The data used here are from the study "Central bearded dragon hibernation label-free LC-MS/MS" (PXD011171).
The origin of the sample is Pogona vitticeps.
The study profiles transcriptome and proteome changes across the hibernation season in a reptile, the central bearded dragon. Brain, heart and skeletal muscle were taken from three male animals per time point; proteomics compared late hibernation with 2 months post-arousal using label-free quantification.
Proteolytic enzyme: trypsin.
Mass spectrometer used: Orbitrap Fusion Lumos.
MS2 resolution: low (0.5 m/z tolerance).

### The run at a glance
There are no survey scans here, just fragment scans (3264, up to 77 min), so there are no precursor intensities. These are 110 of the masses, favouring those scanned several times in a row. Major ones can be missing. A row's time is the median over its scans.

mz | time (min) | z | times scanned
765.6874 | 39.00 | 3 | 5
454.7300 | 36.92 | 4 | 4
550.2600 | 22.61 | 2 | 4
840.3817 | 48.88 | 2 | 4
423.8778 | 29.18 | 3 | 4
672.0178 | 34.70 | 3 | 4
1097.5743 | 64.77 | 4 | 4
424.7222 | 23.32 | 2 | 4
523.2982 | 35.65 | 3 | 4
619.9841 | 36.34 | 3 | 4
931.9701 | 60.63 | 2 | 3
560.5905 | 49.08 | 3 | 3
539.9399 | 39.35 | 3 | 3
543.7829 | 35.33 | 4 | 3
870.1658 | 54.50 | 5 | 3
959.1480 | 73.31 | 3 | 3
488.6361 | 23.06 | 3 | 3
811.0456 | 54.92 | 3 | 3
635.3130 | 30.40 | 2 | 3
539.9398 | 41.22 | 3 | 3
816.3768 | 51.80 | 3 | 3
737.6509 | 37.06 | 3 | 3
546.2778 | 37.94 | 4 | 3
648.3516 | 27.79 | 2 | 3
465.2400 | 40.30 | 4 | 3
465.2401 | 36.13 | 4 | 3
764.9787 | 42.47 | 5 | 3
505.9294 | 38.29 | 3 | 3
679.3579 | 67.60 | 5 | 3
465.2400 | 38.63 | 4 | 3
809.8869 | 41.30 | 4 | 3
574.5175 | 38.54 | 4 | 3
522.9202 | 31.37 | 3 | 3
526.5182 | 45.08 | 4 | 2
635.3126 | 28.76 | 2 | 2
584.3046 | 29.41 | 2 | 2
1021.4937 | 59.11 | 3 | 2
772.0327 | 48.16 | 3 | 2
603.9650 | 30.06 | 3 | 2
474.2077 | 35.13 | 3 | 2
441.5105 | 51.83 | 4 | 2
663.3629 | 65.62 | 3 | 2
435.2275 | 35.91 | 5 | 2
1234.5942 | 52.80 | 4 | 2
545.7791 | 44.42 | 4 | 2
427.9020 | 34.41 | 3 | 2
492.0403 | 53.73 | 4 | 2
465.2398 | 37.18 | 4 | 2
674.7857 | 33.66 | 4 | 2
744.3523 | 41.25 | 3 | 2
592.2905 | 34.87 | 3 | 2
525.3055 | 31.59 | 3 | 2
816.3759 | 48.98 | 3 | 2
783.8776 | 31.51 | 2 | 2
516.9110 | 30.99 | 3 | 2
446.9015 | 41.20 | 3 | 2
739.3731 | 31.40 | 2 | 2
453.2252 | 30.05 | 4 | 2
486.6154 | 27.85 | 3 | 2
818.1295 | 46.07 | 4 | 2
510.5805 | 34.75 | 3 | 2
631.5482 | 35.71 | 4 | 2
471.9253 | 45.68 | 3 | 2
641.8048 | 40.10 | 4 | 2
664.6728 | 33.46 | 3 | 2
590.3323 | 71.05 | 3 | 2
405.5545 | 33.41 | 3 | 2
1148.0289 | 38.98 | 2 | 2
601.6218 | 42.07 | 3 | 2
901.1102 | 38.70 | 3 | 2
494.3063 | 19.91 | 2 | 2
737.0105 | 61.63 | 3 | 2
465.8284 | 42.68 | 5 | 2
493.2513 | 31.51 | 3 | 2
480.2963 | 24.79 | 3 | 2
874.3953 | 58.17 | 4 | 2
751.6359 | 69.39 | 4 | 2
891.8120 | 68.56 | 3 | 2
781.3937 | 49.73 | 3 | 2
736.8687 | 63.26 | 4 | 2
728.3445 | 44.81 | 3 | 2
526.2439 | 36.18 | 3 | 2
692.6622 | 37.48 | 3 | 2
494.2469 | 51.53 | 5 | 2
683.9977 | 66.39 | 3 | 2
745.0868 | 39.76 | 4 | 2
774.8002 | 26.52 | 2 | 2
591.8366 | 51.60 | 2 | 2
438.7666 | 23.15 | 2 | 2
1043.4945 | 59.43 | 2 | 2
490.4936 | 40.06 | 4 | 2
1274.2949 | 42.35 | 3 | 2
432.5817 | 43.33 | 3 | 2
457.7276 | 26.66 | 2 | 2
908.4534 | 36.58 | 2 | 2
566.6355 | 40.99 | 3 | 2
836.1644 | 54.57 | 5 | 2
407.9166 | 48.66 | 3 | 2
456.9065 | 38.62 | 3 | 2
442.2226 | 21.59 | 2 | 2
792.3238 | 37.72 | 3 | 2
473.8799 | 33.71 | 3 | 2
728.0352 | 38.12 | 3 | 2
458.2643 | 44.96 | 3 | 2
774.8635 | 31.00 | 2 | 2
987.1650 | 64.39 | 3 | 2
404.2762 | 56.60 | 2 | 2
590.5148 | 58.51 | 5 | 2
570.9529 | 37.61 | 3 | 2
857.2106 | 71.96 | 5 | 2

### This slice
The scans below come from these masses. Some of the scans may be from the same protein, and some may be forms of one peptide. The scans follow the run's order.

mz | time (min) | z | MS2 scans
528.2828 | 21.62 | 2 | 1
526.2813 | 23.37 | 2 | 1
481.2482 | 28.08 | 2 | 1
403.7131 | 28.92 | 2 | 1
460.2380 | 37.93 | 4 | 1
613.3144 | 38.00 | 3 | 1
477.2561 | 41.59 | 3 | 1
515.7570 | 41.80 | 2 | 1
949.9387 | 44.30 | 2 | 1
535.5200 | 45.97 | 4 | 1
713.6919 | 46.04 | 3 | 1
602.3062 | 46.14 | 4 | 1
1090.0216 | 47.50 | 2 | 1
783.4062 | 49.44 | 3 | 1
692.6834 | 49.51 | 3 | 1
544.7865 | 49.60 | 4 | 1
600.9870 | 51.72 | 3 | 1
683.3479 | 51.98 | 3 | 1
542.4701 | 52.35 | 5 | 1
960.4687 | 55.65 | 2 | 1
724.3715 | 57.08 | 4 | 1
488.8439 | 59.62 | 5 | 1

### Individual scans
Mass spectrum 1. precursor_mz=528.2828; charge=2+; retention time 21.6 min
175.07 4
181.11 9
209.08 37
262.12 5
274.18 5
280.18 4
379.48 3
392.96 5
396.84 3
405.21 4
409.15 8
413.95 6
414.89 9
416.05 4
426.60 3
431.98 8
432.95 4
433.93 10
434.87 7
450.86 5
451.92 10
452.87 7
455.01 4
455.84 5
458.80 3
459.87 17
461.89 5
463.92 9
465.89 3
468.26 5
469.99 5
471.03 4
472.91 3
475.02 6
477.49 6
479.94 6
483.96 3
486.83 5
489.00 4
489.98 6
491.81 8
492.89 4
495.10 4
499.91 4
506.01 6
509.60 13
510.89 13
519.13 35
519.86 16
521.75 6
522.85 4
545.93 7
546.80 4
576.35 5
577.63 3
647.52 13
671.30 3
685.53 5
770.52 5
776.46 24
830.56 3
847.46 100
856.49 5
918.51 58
Marked peaks:
- y1+ +R, 175.07
- y5+, 576.35
- y6+ +A, 647.52
- y7+ +E, 776.46
- y8+ +A, 847.46
- y9+ +A, 918.51
- y9++, 459.87
- b2+ +HA, 209.08
- b3+ +A, 280.18
- b4+ +E, 409.15
- b3-H2O+, 262.12
- a2+, 181.11
- parent-H2O++, 519.13
Rank 1: HAAEATKTAR (prob. 0.99)
Source protein: Myosin-15 isoform X1 (MYH15, A0ABM5FX89)

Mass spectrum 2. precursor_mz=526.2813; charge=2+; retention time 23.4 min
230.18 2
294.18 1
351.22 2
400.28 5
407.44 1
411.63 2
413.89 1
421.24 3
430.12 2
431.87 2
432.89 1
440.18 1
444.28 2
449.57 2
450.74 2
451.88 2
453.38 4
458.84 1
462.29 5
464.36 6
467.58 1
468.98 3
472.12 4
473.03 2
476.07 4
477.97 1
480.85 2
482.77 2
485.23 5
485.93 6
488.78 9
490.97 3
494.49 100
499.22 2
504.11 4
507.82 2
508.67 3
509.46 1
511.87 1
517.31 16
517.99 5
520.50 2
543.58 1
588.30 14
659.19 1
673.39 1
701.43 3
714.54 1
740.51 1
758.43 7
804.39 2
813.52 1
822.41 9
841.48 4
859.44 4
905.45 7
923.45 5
Marked peaks:
- y4+, 464.36
- y7+ +SRD, 822.41
- b5+, 588.30
- b6+ +I, 701.43
- b7+ +G, 758.43
- b8+ +M[+15.9949], 905.45
- y7-H2O+, 804.39
- parent-H2O++, 517.31
Rank 1: TKSRDIGM[+15.9949]K (prob. 0.99)
Source protein: Myosin-15 isoform X1 (MYH15, A0ABM5FX89)

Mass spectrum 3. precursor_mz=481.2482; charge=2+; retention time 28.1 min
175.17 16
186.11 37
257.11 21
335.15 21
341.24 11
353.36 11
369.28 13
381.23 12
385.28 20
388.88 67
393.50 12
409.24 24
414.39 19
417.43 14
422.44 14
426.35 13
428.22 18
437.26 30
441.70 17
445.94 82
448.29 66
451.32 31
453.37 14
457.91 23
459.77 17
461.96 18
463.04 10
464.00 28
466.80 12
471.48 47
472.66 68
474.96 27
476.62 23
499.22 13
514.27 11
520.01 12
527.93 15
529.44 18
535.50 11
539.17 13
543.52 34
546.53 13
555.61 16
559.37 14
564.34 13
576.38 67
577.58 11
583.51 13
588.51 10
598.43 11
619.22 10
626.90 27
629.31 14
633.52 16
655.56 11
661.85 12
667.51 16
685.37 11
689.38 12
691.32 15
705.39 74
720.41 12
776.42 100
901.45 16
Marked peaks:
- y1+ +R, 175.17
- y2+ +C[+57.0215], 335.15
- y3+ +L, 448.29
- y4+ +K, 576.38
- y5+ +E, 705.39
- y5++, 353.36
- y6+ +A, 776.42
- y6++, 388.88
- y7++ +N, 445.94
- b2+ +AN, 186.11
- b3+ +A, 257.11
- b5+ +EK, 514.27
- parent-H2O++, 472.66
- y4+ isotope, 577.58
Rank 1: ANAEKLC[+57.0215]R (prob. 0.99)
Source protein: Myosin-15 isoform X1 (MYH15, A0ABM5FX89)

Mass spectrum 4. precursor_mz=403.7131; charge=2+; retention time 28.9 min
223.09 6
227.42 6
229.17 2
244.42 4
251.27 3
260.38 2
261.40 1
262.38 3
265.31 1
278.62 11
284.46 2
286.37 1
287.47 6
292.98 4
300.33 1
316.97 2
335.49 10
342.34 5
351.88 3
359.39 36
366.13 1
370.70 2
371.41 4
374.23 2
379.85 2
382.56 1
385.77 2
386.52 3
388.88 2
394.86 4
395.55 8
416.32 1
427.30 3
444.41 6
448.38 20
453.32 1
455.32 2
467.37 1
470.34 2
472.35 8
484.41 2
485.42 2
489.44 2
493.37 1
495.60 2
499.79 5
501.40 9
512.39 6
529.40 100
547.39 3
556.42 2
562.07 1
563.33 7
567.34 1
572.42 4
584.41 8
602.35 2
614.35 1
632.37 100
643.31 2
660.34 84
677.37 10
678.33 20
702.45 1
Marked peaks:
- y3+ +GMK, 335.49
- y4+ +I, 448.38
- y5+ +D, 563.33
- b2+ +SR, 244.42
- b3+ +D, 359.39
- b4+ +I, 472.35
- b5+ +G, 529.40
- b6+ +M, 660.34
- b3-NH3+, 342.34
- b4-NH3+, 455.32
- b5-NH3+, 512.39
- a5+, 501.40
Rank 1: SRDIGMK (prob. 0.80)
Source protein: Myosin-15 isoform X1 (MYH15, A0ABM5FX89), if the peptide is right

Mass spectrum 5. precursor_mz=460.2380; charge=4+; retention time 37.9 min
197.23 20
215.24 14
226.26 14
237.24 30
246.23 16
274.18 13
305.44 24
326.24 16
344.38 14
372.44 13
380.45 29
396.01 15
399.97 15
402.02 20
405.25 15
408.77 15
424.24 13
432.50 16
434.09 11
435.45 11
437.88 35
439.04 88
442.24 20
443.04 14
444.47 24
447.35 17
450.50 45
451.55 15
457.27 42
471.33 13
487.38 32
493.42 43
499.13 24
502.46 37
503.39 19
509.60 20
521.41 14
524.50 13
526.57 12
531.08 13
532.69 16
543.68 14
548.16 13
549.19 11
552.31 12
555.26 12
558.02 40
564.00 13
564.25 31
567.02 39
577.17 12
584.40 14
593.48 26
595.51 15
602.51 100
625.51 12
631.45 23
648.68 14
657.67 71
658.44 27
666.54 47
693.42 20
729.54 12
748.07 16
Marked peaks:
- y5+, 631.45
- y7++ +DK, 437.88
- y8++ +E, 502.46
- y9++ +E, 567.02
- y10++ +A, 602.51
- y11++ +Q, 666.54
- y12++ +Y, 748.07
Rank 1: ELTYQAEEDKKNLTR (prob. 0.99)
Source protein: Myosin-15 isoform X1 (MYH15, A0ABM5FX89)

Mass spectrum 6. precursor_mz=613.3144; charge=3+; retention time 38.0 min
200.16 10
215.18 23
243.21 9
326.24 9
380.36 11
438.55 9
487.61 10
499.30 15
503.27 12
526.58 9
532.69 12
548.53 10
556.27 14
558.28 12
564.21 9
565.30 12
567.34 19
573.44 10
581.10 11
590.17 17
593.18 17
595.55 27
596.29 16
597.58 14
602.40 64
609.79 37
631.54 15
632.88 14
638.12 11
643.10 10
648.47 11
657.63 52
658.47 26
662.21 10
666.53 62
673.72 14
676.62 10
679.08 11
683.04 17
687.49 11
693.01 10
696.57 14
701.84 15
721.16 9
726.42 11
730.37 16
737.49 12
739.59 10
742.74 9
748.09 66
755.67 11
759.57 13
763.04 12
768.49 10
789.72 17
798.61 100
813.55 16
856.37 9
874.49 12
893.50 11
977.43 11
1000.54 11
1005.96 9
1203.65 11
The same neutral mass as scan 5, in a different charge state and at about the same time. The peaks in common include scan 5's y5+, y10++, y11++ and y12++.
Marked peaks:
- y4+, 503.27
- y5+ +K, 631.54
- y6+ +K, 759.57
- y6++, 380.36
- y7+ +D, 874.49
- y10+ +AEE, 1203.65
- y10++, 602.40
- y11++ +Q, 666.53
- y12++ +Y, 748.09
- y13++ +T, 798.61
- b2+ +EL, 243.21
- y11-H2O++, 657.63
- b3-H2O+, 326.24
- a2+, 215.18
Rank 1: ELTYQAEEDKKNLTR (prob. 0.99)
Source protein: Myosin-15 isoform X1 (MYH15, A0ABM5FX89)

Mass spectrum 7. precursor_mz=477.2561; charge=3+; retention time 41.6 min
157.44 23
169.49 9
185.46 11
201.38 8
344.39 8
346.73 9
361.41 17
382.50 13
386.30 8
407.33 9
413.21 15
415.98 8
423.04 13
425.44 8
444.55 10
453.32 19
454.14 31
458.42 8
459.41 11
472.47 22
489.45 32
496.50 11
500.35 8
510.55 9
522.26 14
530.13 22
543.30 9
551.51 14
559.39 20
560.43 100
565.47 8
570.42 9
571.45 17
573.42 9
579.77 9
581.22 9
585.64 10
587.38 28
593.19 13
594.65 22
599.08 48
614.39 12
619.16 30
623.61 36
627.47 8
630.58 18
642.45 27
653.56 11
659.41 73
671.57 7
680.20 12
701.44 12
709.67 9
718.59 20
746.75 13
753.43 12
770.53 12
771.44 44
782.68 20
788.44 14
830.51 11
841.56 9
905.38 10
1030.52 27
Marked peaks:
- y2+ +WR, 361.41
- y3+ +Q, 489.45
- y4+ +A, 560.43
- y5+ +V, 659.41
- y6+ +E, 788.44
- y9+ +GNA, 1030.52
- y11++ +SK, 623.61
- y11+++, 415.98
- y12++ +L, 680.20
- b6+, 571.45
- b7+ +A, 642.45
- b8+ +E, 771.44
- y2-NH3+, 344.39
- b8-H2O+, 753.43
Rank 1: ALSKGNAEVAQWR (prob. 0.99)
Source protein: Myosin-15 isoform X1 (MYH15, A0ABM5FX89)

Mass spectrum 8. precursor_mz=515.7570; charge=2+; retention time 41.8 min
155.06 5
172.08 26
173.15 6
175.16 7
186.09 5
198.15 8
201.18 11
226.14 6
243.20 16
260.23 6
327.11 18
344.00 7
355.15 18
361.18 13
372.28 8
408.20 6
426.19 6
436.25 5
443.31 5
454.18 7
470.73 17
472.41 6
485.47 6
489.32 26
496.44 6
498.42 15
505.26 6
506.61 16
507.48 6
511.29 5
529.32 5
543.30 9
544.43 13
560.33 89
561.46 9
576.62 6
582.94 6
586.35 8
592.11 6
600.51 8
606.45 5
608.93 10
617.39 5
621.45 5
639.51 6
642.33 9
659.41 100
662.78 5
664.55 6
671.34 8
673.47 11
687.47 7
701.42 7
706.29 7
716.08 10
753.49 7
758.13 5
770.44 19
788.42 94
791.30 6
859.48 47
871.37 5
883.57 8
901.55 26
Compared with scan 7, the neutral mass is about 399.25 Da lighter. Shared peaks include that scan's y2+, y3+, y4+, y5+ and y6+. Shifted by that mass: scan 7's b6+ to 172.08 (b2+ here), b7+ to 243.20 (b3+ here), b8+ to 372.28 (b4+ here).
Marked peaks:
- y1+ +R, 175.16
- y2+ +W, 361.18
- y3+ +Q, 489.32
- y4+ +A, 560.33
- y5+ +V, 659.41
- y6+ +E, 788.42
- y7+ +A, 859.48
- b2+ +GN, 172.08
- b3+ +A, 243.20
- b4+ +E, 372.28
- y4-NH3+, 543.30
- y6-H2O+, 770.44
- b2-NH3+, 155.06
- b3-NH3+, 226.14
- b4-NH3+, 355.15
- b5-NH3+, 454.18
- y5-NH3+ or a7+, 642.33
- parent-H2O++, 506.61
- y4+ isotope, 561.46
Rank 1: GNAEVAQWR (prob. 0.99)
Source protein: Myosin-15 isoform X1 (MYH15, A0ABM5FX89)

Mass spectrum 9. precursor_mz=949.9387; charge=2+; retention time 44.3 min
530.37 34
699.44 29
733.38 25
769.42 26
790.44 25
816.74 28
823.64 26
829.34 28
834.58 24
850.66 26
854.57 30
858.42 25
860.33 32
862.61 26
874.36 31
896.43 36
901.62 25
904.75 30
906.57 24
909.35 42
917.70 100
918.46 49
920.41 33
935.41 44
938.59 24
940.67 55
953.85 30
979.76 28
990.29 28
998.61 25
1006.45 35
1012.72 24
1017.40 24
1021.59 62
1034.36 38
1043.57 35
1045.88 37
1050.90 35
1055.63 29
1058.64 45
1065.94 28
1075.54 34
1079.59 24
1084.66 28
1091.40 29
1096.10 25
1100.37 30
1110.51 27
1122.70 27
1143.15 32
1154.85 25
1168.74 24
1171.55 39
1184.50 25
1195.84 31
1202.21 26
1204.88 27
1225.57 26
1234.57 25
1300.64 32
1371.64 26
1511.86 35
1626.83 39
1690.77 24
Marked peaks:
- y4+, 530.37
- y9+, 1058.64
- y10+ +L, 1171.55
- y11+ +E, 1300.64
- y12+ +A, 1371.64
- y15+ +DGM[+15.9949], 1690.77
- parent-H2O++, 940.67
Rank 1: HADGM[+15.9949]AELGEQVDNLQR (prob. 0.90)
Source protein: Myosin-15 isoform X1 (MYH15, A0ABM5FX89)

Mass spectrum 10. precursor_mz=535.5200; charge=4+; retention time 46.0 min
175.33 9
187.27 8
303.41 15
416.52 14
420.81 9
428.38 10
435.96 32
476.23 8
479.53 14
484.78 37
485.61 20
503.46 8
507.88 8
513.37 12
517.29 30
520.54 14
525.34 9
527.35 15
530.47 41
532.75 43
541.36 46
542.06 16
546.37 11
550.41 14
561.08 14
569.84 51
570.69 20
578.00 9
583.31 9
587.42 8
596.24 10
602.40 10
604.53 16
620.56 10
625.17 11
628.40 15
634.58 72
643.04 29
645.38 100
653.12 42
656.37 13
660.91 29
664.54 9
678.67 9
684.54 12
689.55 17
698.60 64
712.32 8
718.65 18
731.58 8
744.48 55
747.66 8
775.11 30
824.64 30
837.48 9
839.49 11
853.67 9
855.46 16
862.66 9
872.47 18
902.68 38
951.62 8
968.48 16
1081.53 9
Marked peaks:
- y4+, 530.47
- y5+ +D, 645.38
- y6+ +V, 744.48
- y7+ +Q, 872.47
- b8+, 839.49
- b9+ +E, 968.48
- b9++, 484.78
- b10+ +L, 1081.53
- b10++, 541.36
- b11++ +G, 569.84
- b12++ +E, 634.58
- b13++ +Q, 698.60
- b16++ +VDN, 862.66
- y7-NH3+, 855.46
- b9-NH3+, 951.62
- b13-H2O++, 689.55
- y17+++ or y5-NH3+, 628.40
Rank 1: KKHADGMAELGEQVDNLQR (prob. 0.99)
Source protein: Myosin-15 isoform X1 (MYH15, A0ABM5FX89)

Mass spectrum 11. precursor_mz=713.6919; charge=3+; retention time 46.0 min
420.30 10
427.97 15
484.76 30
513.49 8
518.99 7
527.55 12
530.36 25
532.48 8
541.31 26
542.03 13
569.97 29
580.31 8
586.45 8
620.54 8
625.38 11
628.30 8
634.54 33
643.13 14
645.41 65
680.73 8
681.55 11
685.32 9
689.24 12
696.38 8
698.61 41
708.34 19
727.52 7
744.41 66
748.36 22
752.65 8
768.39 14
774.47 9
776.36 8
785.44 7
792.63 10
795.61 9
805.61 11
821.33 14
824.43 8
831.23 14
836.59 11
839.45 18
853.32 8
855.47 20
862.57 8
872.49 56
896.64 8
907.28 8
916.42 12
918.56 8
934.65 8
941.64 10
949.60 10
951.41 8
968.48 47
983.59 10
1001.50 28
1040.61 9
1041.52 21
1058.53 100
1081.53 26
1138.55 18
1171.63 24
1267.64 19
Same neutral mass as scan 10, in a different charge state and at about the same time. Recurring here: that scan's b11++, b12++, b13++, b16++, y4+, y5+, y6+ and y7+.
Marked peaks:
- y4+, 530.36
- y5+ +D, 645.41
- y6+ +V, 744.41
- y7+ +Q, 872.49
- y8+ +E, 1001.50
- y9+ +G, 1058.53
- y10+ +L, 1171.63
- y10++, 586.45
- b5+, 580.31
- b7+ +GM, 768.39
- b8+ +A, 839.45
- b8++, 420.30
- b9+ +E, 968.48
- b9++, 484.76
- b10+ +L, 1081.53
- b10++, 541.31
- b11+ +G, 1138.55
- b11++, 569.97
- b12+ +E, 1267.64
- b12++, 634.54
- b13++ +Q, 698.61
- b14++ +V, 748.36
- b15++ +D, 805.61
- b16++ +N, 862.57
- y6-NH3+, 727.52
- y7-NH3+, 855.47
- y9-NH3+, 1041.52
- b8-H2O+, 821.33
- b9-NH3+, 951.41
- b10-H2O++, 532.48
- b12-H2O++, 625.38
Rank 1: KKHADGMAELGEQVDNLQR (prob. 0.99)
Source protein: Myosin-15 isoform X1 (MYH15, A0ABM5FX89)

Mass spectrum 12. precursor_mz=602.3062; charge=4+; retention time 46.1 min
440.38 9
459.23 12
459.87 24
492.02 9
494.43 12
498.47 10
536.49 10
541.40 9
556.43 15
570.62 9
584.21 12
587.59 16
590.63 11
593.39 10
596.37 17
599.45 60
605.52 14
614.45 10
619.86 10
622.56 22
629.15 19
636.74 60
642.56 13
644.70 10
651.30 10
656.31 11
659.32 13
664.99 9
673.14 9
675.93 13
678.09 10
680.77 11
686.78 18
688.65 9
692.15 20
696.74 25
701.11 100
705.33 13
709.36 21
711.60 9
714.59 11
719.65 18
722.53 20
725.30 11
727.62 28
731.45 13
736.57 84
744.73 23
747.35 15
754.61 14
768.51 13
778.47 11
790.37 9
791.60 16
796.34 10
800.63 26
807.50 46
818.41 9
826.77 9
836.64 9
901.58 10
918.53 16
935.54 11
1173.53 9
Marked peaks:
- y4+, 494.43
- y5+ +Q, 622.56
- y6+ +N, 736.57
- y7+ +A, 807.50
- y8+ +Q, 935.54
- y14++, 768.51
- b9++, 536.49
- b11++ +EA, 636.74
- b12++ +E, 701.11
- b14++ +AQ, 800.63
Rank 1: VKSYKHQAEEAEAQANQYLAK (prob. 0.90)
Source protein: Myosin-15 isoform X1 (MYH15, A0ABM5FX89)

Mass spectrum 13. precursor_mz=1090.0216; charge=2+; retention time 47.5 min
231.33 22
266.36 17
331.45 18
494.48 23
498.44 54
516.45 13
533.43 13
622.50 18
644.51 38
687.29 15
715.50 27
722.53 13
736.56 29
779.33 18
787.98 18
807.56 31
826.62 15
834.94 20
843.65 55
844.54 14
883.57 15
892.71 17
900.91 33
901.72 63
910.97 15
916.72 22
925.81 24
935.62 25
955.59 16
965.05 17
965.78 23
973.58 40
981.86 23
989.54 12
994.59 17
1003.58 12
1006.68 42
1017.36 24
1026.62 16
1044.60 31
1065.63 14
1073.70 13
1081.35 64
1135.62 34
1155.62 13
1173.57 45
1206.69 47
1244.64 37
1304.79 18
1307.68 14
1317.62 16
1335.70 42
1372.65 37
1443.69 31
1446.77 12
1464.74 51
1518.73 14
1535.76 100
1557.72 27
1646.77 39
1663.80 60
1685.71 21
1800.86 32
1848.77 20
Against scan 12, the neutral mass is about 227.17 Da lighter. Recurring here: that scan's y4+, y5+, y6+, y7+ and y8+.
Marked peaks:
- y3+ +LAK, 331.45
- y4+ +Y, 494.48
- y5+ +Q, 622.50
- y6+ +N, 736.56
- y7+ +A, 807.56
- y8+ +Q, 935.62
- y9+ +A, 1006.68
- y10+ +E, 1135.62
- y11+ +A, 1206.69
- y12+ +E, 1335.70
- y13+ +E, 1464.74
- y14+ +A, 1535.76
- y15+ +Q, 1663.80
- y16+ +H, 1800.86
- y16++, 900.91
- y17++ +K, 965.05
- b4+, 516.45
- b5+ +Q, 644.51
- b6+ +A, 715.50
- b8+ +EE, 973.58
- b9+ +A, 1044.60
- b10+ +E, 1173.57
- b11+ +A, 1244.64
- b12+ +Q, 1372.65
- b13+ +A, 1443.69
- b13++, 722.53
- b14+ +N, 1557.72
- b15+ +Q, 1685.71
- b15++, 843.65
- b16+ +Y, 1848.77
- y9-NH3+, 989.54
- y12-H2O+, 1317.62
- y13-H2O+, 1446.77
- y14-NH3+, 1518.73
- y15-NH3+, 1646.77
- b8-H2O+, 955.59
- b10-H2O+, 1155.62
- parent-H2O++, 1081.35
Rank 1: SYKHQAEEAEAQANQYLAK (prob. 0.99)
Source protein: Myosin-15 isoform X1 (MYH15, A0ABM5FX89)

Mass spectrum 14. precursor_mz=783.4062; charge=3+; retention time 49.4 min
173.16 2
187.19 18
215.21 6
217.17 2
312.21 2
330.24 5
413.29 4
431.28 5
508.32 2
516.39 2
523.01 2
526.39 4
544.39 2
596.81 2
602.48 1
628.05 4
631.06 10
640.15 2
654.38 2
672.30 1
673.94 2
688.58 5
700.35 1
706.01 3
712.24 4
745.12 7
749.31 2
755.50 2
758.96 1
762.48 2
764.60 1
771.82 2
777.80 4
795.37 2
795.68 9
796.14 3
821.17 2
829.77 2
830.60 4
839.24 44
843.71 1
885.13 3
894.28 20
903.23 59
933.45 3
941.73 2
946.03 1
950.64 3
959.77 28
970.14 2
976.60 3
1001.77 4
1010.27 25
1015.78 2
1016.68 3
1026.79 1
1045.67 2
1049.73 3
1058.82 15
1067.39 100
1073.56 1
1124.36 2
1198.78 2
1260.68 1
Marked peaks:
- y9++, 523.01
- y11++ +SE, 631.06
- y13++ +LD, 745.12
- y14++ +T, 795.68
- y15++ +S, 839.24
- y16++ +Q, 903.23
- y17++ +L, 959.77
- y18++ +T, 1010.27
- y19++ +D, 1067.39
- y19+++, 712.24
- b2+ +TI, 215.21
- b3+ +D, 330.24
- b4+ +T, 431.28
- b5+ +L, 544.39
- y16-H2O++, 894.28
- y17-H2O++, 950.64
- y19-H2O++, 1058.82
- b4-H2O+, 413.29
- b5-H2O+, 526.39
- a2+, 187.19
- parent-H2O+++, 777.80
Rank 1: TIDTLQSTLDSEAKSRNEAIR (prob. 0.99)
Source protein: Myosin-15 isoform X1 (MYH15, A0ABM5FX89)

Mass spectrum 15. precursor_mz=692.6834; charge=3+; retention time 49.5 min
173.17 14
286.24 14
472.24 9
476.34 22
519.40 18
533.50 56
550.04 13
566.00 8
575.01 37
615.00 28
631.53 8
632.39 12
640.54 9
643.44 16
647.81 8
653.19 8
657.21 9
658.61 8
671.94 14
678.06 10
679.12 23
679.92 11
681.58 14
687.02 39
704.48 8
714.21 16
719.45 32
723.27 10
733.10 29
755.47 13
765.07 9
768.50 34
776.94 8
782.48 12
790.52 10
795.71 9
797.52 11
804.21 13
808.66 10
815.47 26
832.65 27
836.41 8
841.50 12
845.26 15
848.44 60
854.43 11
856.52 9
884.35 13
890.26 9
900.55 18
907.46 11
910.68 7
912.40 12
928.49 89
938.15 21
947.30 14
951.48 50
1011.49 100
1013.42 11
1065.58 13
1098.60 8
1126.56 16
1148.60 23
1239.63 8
Marked peaks:
- y6+, 632.39
- y7+ +S, 719.45
- y8+ +E, 848.44
- y9+ +Y, 1011.49
- y10+ +H, 1148.60
- y10++, 575.01
- y11++ +L, 631.53
- b5+, 643.44
- b7+ +AT, 815.47
- b8+ +L, 928.49
- b9+ +H, 1065.58
- b9++, 533.50
- b10++ +Y, 615.00
- b17++, 951.48
- y10-H2O++, 566.00
- a8+, 900.55
- parent-H2O+++, 687.02
Rank 1: RDLEEATLHYESTAATLR (prob. 0.99)
Source protein: Myosin-15 isoform X1 (MYH15, A0ABM5FX89)

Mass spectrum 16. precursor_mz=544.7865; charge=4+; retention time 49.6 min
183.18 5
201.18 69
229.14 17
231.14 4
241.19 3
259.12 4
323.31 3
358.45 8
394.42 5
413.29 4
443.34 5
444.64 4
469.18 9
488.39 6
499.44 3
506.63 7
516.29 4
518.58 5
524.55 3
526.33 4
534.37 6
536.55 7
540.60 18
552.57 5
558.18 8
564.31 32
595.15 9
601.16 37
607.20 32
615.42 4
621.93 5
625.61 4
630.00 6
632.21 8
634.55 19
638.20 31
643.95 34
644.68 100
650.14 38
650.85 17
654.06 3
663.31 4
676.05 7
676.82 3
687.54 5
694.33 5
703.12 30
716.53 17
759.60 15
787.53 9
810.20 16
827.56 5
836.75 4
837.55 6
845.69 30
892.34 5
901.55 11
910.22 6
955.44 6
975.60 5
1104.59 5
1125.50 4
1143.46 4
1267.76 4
Marked peaks:
- y5++, 323.31
- y6+ +A, 716.53
- y7+ +A, 787.53
- y7++, 394.42
- y9+ +ST, 975.60
- y9++, 488.39
- y10+ +E, 1104.59
- y11+ +Y, 1267.76
- y11++, 634.55
- y12++ +H, 703.12
- y13++ +L, 759.60
- y14++ +T, 810.20
- y15++ +A, 845.69
- y15+++, 564.31
- y16++ +E, 910.22
- y16+++, 607.20
- y17+++ +E, 650.14
- b2+ +DL, 229.14
- b5+ +EEA, 558.18
- b10++, 601.16
- b11++ +S, 644.68
- y3-H2O+, 413.29
- a2+, 201.18
- b4-H2O+ or y12+++, 469.18
Rank 1: DLEEATLHYESTAATLRKK (prob. 0.99)
Source protein: Myosin-15 isoform X1 (MYH15, A0ABM5FX89)

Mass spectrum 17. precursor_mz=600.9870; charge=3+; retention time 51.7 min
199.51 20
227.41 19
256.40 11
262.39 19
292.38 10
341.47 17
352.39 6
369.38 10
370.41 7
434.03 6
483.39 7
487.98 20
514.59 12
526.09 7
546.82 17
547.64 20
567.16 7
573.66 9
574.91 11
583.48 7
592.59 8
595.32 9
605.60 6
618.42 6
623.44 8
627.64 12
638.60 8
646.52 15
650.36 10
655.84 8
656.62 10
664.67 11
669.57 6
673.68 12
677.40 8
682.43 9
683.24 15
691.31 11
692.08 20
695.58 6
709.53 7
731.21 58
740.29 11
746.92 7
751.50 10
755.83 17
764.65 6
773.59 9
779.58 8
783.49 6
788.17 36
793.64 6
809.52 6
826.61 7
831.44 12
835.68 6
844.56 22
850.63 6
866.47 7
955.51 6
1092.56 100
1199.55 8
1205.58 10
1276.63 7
Marked peaks:
- y2+ +SR, 262.39
- y5+ +FVD, 623.44
- y6+ +K, 751.50
- y7+ +D, 866.47
- y7++, 434.03
- y9+ +PE, 1092.56
- y9++, 546.82
- y12++ +SAI, 682.43
- y13++ +P, 731.21
- y13+++, 487.98
- y14++ +N, 788.17
- y15++ +L, 844.56
- b2+ +IL, 227.41
- b3+ +N, 341.47
- b7+, 709.53
- y5-H2O+, 605.60
- y12-H2O++, 673.68
- y15-H2O++, 835.68
- a2+, 199.51
Rank 1: ILNPSAIPEDKFVDSR (prob. 0.99)
Source protein: Myosin-15 isoform X1 (MYH15, A0ABM5FX89)

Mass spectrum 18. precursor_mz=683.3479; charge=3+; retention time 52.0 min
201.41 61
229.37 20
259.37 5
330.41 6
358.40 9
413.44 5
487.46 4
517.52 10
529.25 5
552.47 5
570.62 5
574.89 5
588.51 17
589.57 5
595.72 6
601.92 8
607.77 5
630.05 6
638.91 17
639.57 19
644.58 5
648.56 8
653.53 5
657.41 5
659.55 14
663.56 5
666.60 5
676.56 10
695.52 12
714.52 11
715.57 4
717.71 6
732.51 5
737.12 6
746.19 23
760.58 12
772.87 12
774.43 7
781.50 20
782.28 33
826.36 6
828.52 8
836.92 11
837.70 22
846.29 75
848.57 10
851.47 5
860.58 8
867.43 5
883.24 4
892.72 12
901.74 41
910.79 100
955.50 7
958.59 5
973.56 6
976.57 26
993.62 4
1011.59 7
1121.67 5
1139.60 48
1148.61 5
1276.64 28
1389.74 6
Compared with scan 16, the neutral mass is about 128.10 Da lighter. The peaks in common include scan 16's b2+. Shifted by that mass, divided by the ion's charge: scan 16's y5++ to 259.37 (y4++ here), y6+ to 588.51 (y5+ here), y7+ to 659.55 (y6+ here), y10+ to 976.57 (y9+ here), y11+ to 1139.60 (y10+ here).
Marked peaks:
- y4+, 517.52
- y4++, 259.37
- y5+ +A, 588.51
- y6+ +A, 659.55
- y7+ +T, 760.58
- y9+ +ES, 976.57
- y10+ +Y, 1139.60
- y11+ +H, 1276.64
- y11++, 638.91
- y13++ +TL, 746.19
- y14++ +A, 781.50
- y15++ +E, 846.29
- y16++ +E, 910.79
- b2+ +DL, 229.37
- b3+ +E, 358.40
- b4+ +E, 487.46
- y10-H2O+, 1121.67
- y11-H2O++, 630.05
- y13-H2O++, 737.12
- y16-H2O++, 901.74
- a2+, 201.41
- y12++ or b12++, 695.52
- y5+ isotope, 589.57
Rank 1: DLEEATLHYESTAATLRK (prob. 0.99)
Source protein: Myosin-15 isoform X1 (MYH15, A0ABM5FX89)

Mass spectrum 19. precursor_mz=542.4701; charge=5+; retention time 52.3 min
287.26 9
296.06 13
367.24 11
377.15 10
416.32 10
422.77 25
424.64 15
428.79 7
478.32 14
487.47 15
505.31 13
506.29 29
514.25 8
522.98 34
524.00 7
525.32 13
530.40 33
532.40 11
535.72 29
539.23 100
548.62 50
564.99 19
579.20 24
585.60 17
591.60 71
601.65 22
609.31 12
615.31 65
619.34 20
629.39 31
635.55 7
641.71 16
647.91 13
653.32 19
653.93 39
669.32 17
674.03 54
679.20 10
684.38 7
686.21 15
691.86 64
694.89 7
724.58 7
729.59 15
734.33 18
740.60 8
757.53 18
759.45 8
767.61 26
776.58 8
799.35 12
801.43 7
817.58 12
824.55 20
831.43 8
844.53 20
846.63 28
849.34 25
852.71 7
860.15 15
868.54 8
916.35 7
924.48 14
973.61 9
Marked peaks:
- y3+ +KLR, 416.32
- y4+ +N, 530.40
- y5+ +V, 629.39
- y6+ +Q, 757.53
- y7+ +S, 844.53
- y7++, 422.77
- y8+ +E, 973.61
- y8++, 487.47
- y9++ +A, 522.98
- y14+++, 548.62
- y15+++ +E, 591.60
- y16+++ +A, 615.31
- y18+++ +DD, 691.86
- b13++, 776.58
- b15++ +IA, 868.54
- b3-NH3+, 377.15
- b5-NH3+, 619.34
- b6-NH3+, 734.33
- b7-NH3+, 849.34
- parent-H2O^5, 539.23
Rank 1: QQHELDDAEERAEIAESQVNKLR (prob. 0.99)
Source protein: Myosin-15 isoform X1 (MYH15, A0ABM5FX89)

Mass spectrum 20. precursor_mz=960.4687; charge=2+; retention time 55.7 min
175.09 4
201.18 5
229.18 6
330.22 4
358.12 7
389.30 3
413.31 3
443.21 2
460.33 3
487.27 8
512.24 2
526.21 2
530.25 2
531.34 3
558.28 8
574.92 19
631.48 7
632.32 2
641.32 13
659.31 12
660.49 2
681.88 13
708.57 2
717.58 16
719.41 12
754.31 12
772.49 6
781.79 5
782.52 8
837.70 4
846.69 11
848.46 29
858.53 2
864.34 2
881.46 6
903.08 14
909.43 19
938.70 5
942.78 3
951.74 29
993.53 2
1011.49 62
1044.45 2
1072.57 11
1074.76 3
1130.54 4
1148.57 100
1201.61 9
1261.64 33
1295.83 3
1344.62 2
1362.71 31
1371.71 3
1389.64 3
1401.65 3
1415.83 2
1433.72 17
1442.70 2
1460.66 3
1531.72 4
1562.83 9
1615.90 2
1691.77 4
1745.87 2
Relative to scan 18, this peptide measures about 128.10 Da lighter. Recurring here: that scan's b2+, b3+ and b4+. Shifted by that mass: scan 18's y4+ to 389.30 (y3+ here), y5+ to 460.33 (y4+ here), y6+ to 531.34 (y5+ here), y9+ to 848.46 (y8+ here), y10+ to 1011.49 (y9+ here).
Marked peaks:
- y1+ +R, 175.09
- y3+ +TL, 389.30
- y4+ +A, 460.33
- y5+ +A, 531.34
- y7+ +ST, 719.41
- y8+ +E, 848.46
- y9+ +Y, 1011.49
- y10+ +H, 1148.57
- y10++, 574.92
- y11+ +L, 1261.64
- y12+ +T, 1362.71
- y12++, 681.88
- y13+ +A, 1433.72
- y13++, 717.58
- y14+ +E, 1562.83
- y15+ +E, 1691.77
- y15++, 846.69
- y16++ +L, 903.08
- b2+ +DL, 229.18
- b3+ +E, 358.12
- b4+ +E, 487.27
- b5+ +A, 558.28
- b6+ +T, 659.31
- b7+ +L, 772.49
- b8+ +H, 909.43
- b9+ +Y, 1072.57
- b10+ +E, 1201.61
- b12+ +ST, 1389.64
- b13+ +A, 1460.66
- b14+ +A, 1531.72
- b16+ +TL, 1745.87
- y4-NH3+, 443.21
- y9-H2O+, 993.53
- y10-H2O+, 1130.54
- y12-H2O+, 1344.62
- y13-H2O+, 1415.83
- b6-H2O+, 641.32
- b7-H2O+, 754.31
- b12-H2O+, 1371.71
- b13-H2O+, 1442.70
- a2+, 201.18
- a3+, 330.22
- a5+, 530.25
- a8+, 881.46
- a9+, 1044.45
- parent-H2O++, 951.74
- b6+ isotope, 660.49
Rank 1: DLEEATLHYESTAATLR (prob. 0.99)
Source protein: Myosin-15 isoform X1 (MYH15, A0ABM5FX89)

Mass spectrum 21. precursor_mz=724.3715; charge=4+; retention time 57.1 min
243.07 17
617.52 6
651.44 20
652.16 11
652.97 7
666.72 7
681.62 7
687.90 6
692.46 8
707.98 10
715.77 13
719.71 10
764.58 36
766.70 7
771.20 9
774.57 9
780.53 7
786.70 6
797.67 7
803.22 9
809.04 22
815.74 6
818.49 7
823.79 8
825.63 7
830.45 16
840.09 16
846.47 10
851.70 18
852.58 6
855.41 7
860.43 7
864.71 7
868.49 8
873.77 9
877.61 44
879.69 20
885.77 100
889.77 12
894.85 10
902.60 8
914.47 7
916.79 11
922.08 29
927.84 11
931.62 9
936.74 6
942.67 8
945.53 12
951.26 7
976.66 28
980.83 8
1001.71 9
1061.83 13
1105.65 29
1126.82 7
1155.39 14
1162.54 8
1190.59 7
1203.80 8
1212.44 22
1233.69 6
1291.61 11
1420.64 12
Marked peaks:
- y5+, 651.44
- y6+ +I, 764.58
- y7+ +L, 877.61
- y8+ +V, 976.66
- y9+ +E, 1105.65
- y10+ +K, 1233.69
- y10++, 617.52
- y13++ +LEE, 803.22
- y16++ +ARQ, 980.83
- y18++ +EY, 1126.82
- y19++ +G, 1155.39
- y20++ +N, 1212.44
- y21+++ +E, 851.70
- b10+, 1162.54
Rank 1: LQTENGEYARQLEEKEVLINQFSR (prob. 0.99)
Source protein: Myosin-15 isoform X1 (MYH15, A0ABM5FX89)

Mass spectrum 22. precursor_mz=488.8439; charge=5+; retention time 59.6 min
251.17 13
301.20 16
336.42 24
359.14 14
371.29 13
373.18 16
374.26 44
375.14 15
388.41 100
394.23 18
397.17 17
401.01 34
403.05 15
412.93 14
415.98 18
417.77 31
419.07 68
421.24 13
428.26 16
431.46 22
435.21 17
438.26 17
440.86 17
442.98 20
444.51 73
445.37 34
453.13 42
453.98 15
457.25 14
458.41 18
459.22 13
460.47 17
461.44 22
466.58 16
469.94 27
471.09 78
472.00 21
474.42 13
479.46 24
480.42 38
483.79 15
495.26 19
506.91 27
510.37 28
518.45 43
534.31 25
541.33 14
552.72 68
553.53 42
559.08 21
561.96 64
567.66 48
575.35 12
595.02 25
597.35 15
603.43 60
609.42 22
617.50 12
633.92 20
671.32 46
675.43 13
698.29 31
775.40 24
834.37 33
Marked peaks:
- y4+, 534.31
- y5+ +H, 671.32
- y6+ +Y, 834.37
- y6++, 417.77
- y8++ +NA, 510.37
- y10++ +AD, 603.43
- b3+ +RSE, 373.18
- b5+ +AP, 541.33
- b7+ +PH, 775.40
- b7++, 388.41
- b10++ +IFS, 561.96
- b9++ or y13+++, 518.45
Rank 1: RSEAPPHIFSIADNAYHDMLR (prob. 0.99)
Source protein: Myosin-15 isoform X1 (MYH15, A0ABM5FX89)

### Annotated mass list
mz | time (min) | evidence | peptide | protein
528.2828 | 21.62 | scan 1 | HAAEATKTAR | MYH15
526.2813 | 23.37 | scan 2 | TKSRDIGM[+15.9949]K | MYH15
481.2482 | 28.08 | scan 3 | ANAEKLC[+57.0215]R | MYH15
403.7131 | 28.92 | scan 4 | SRDIGMK (uncertain) | MYH15, if the peptide is right
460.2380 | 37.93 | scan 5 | ELTYQAEEDKKNLTR | MYH15
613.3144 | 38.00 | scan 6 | ELTYQAEEDKKNLTR | MYH15
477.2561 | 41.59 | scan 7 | ALSKGNAEVAQWR | MYH15
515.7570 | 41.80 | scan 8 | GNAEVAQWR | MYH15
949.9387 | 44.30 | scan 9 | HADGM[+15.9949]AELGEQVDNLQR | MYH15
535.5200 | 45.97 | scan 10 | KKHADGMAELGEQVDNLQR | MYH15
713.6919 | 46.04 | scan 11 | KKHADGMAELGEQVDNLQR | MYH15
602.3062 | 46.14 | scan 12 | VKSYKHQAEEAEAQANQYLAK | MYH15
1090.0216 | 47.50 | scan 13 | SYKHQAEEAEAQANQYLAK | MYH15
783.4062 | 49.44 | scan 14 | TIDTLQSTLDSEAKSRNEAIR | MYH15
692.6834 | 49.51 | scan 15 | RDLEEATLHYESTAATLR | MYH15
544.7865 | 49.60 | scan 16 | DLEEATLHYESTAATLRKK | MYH15
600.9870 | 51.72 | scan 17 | ILNPSAIPEDKFVDSR | MYH15
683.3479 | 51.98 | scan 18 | DLEEATLHYESTAATLRK | MYH15
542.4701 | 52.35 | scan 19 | QQHELDDAEERAEIAESQVNKLR | MYH15
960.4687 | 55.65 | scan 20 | DLEEATLHYESTAATLR | MYH15
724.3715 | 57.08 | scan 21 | LQTENGEYARQLEEKEVLINQFSR | MYH15
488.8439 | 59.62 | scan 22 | RSEAPPHIFSIADNAYHDMLR | MYH15

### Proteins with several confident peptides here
- Scans 1, 2, 3, 5, 6, 7, 8, 9, 10, 11, 12, 13, 14, 15, 16, 17, 18, 19, 20, 21 and 22: 19 peptides of Myosin-15 isoform X1 (MYH15, A0ABM5FX89). These scans cover residues 145-165, 724-739, 1176-1212, 1243-1250, 1280-1303, 1360-1372, 1593-1613, 1635-1644, 1849-1863, 1875-1895 and 1899-1930 of its 1963 residues. Scan 4 may belong here too.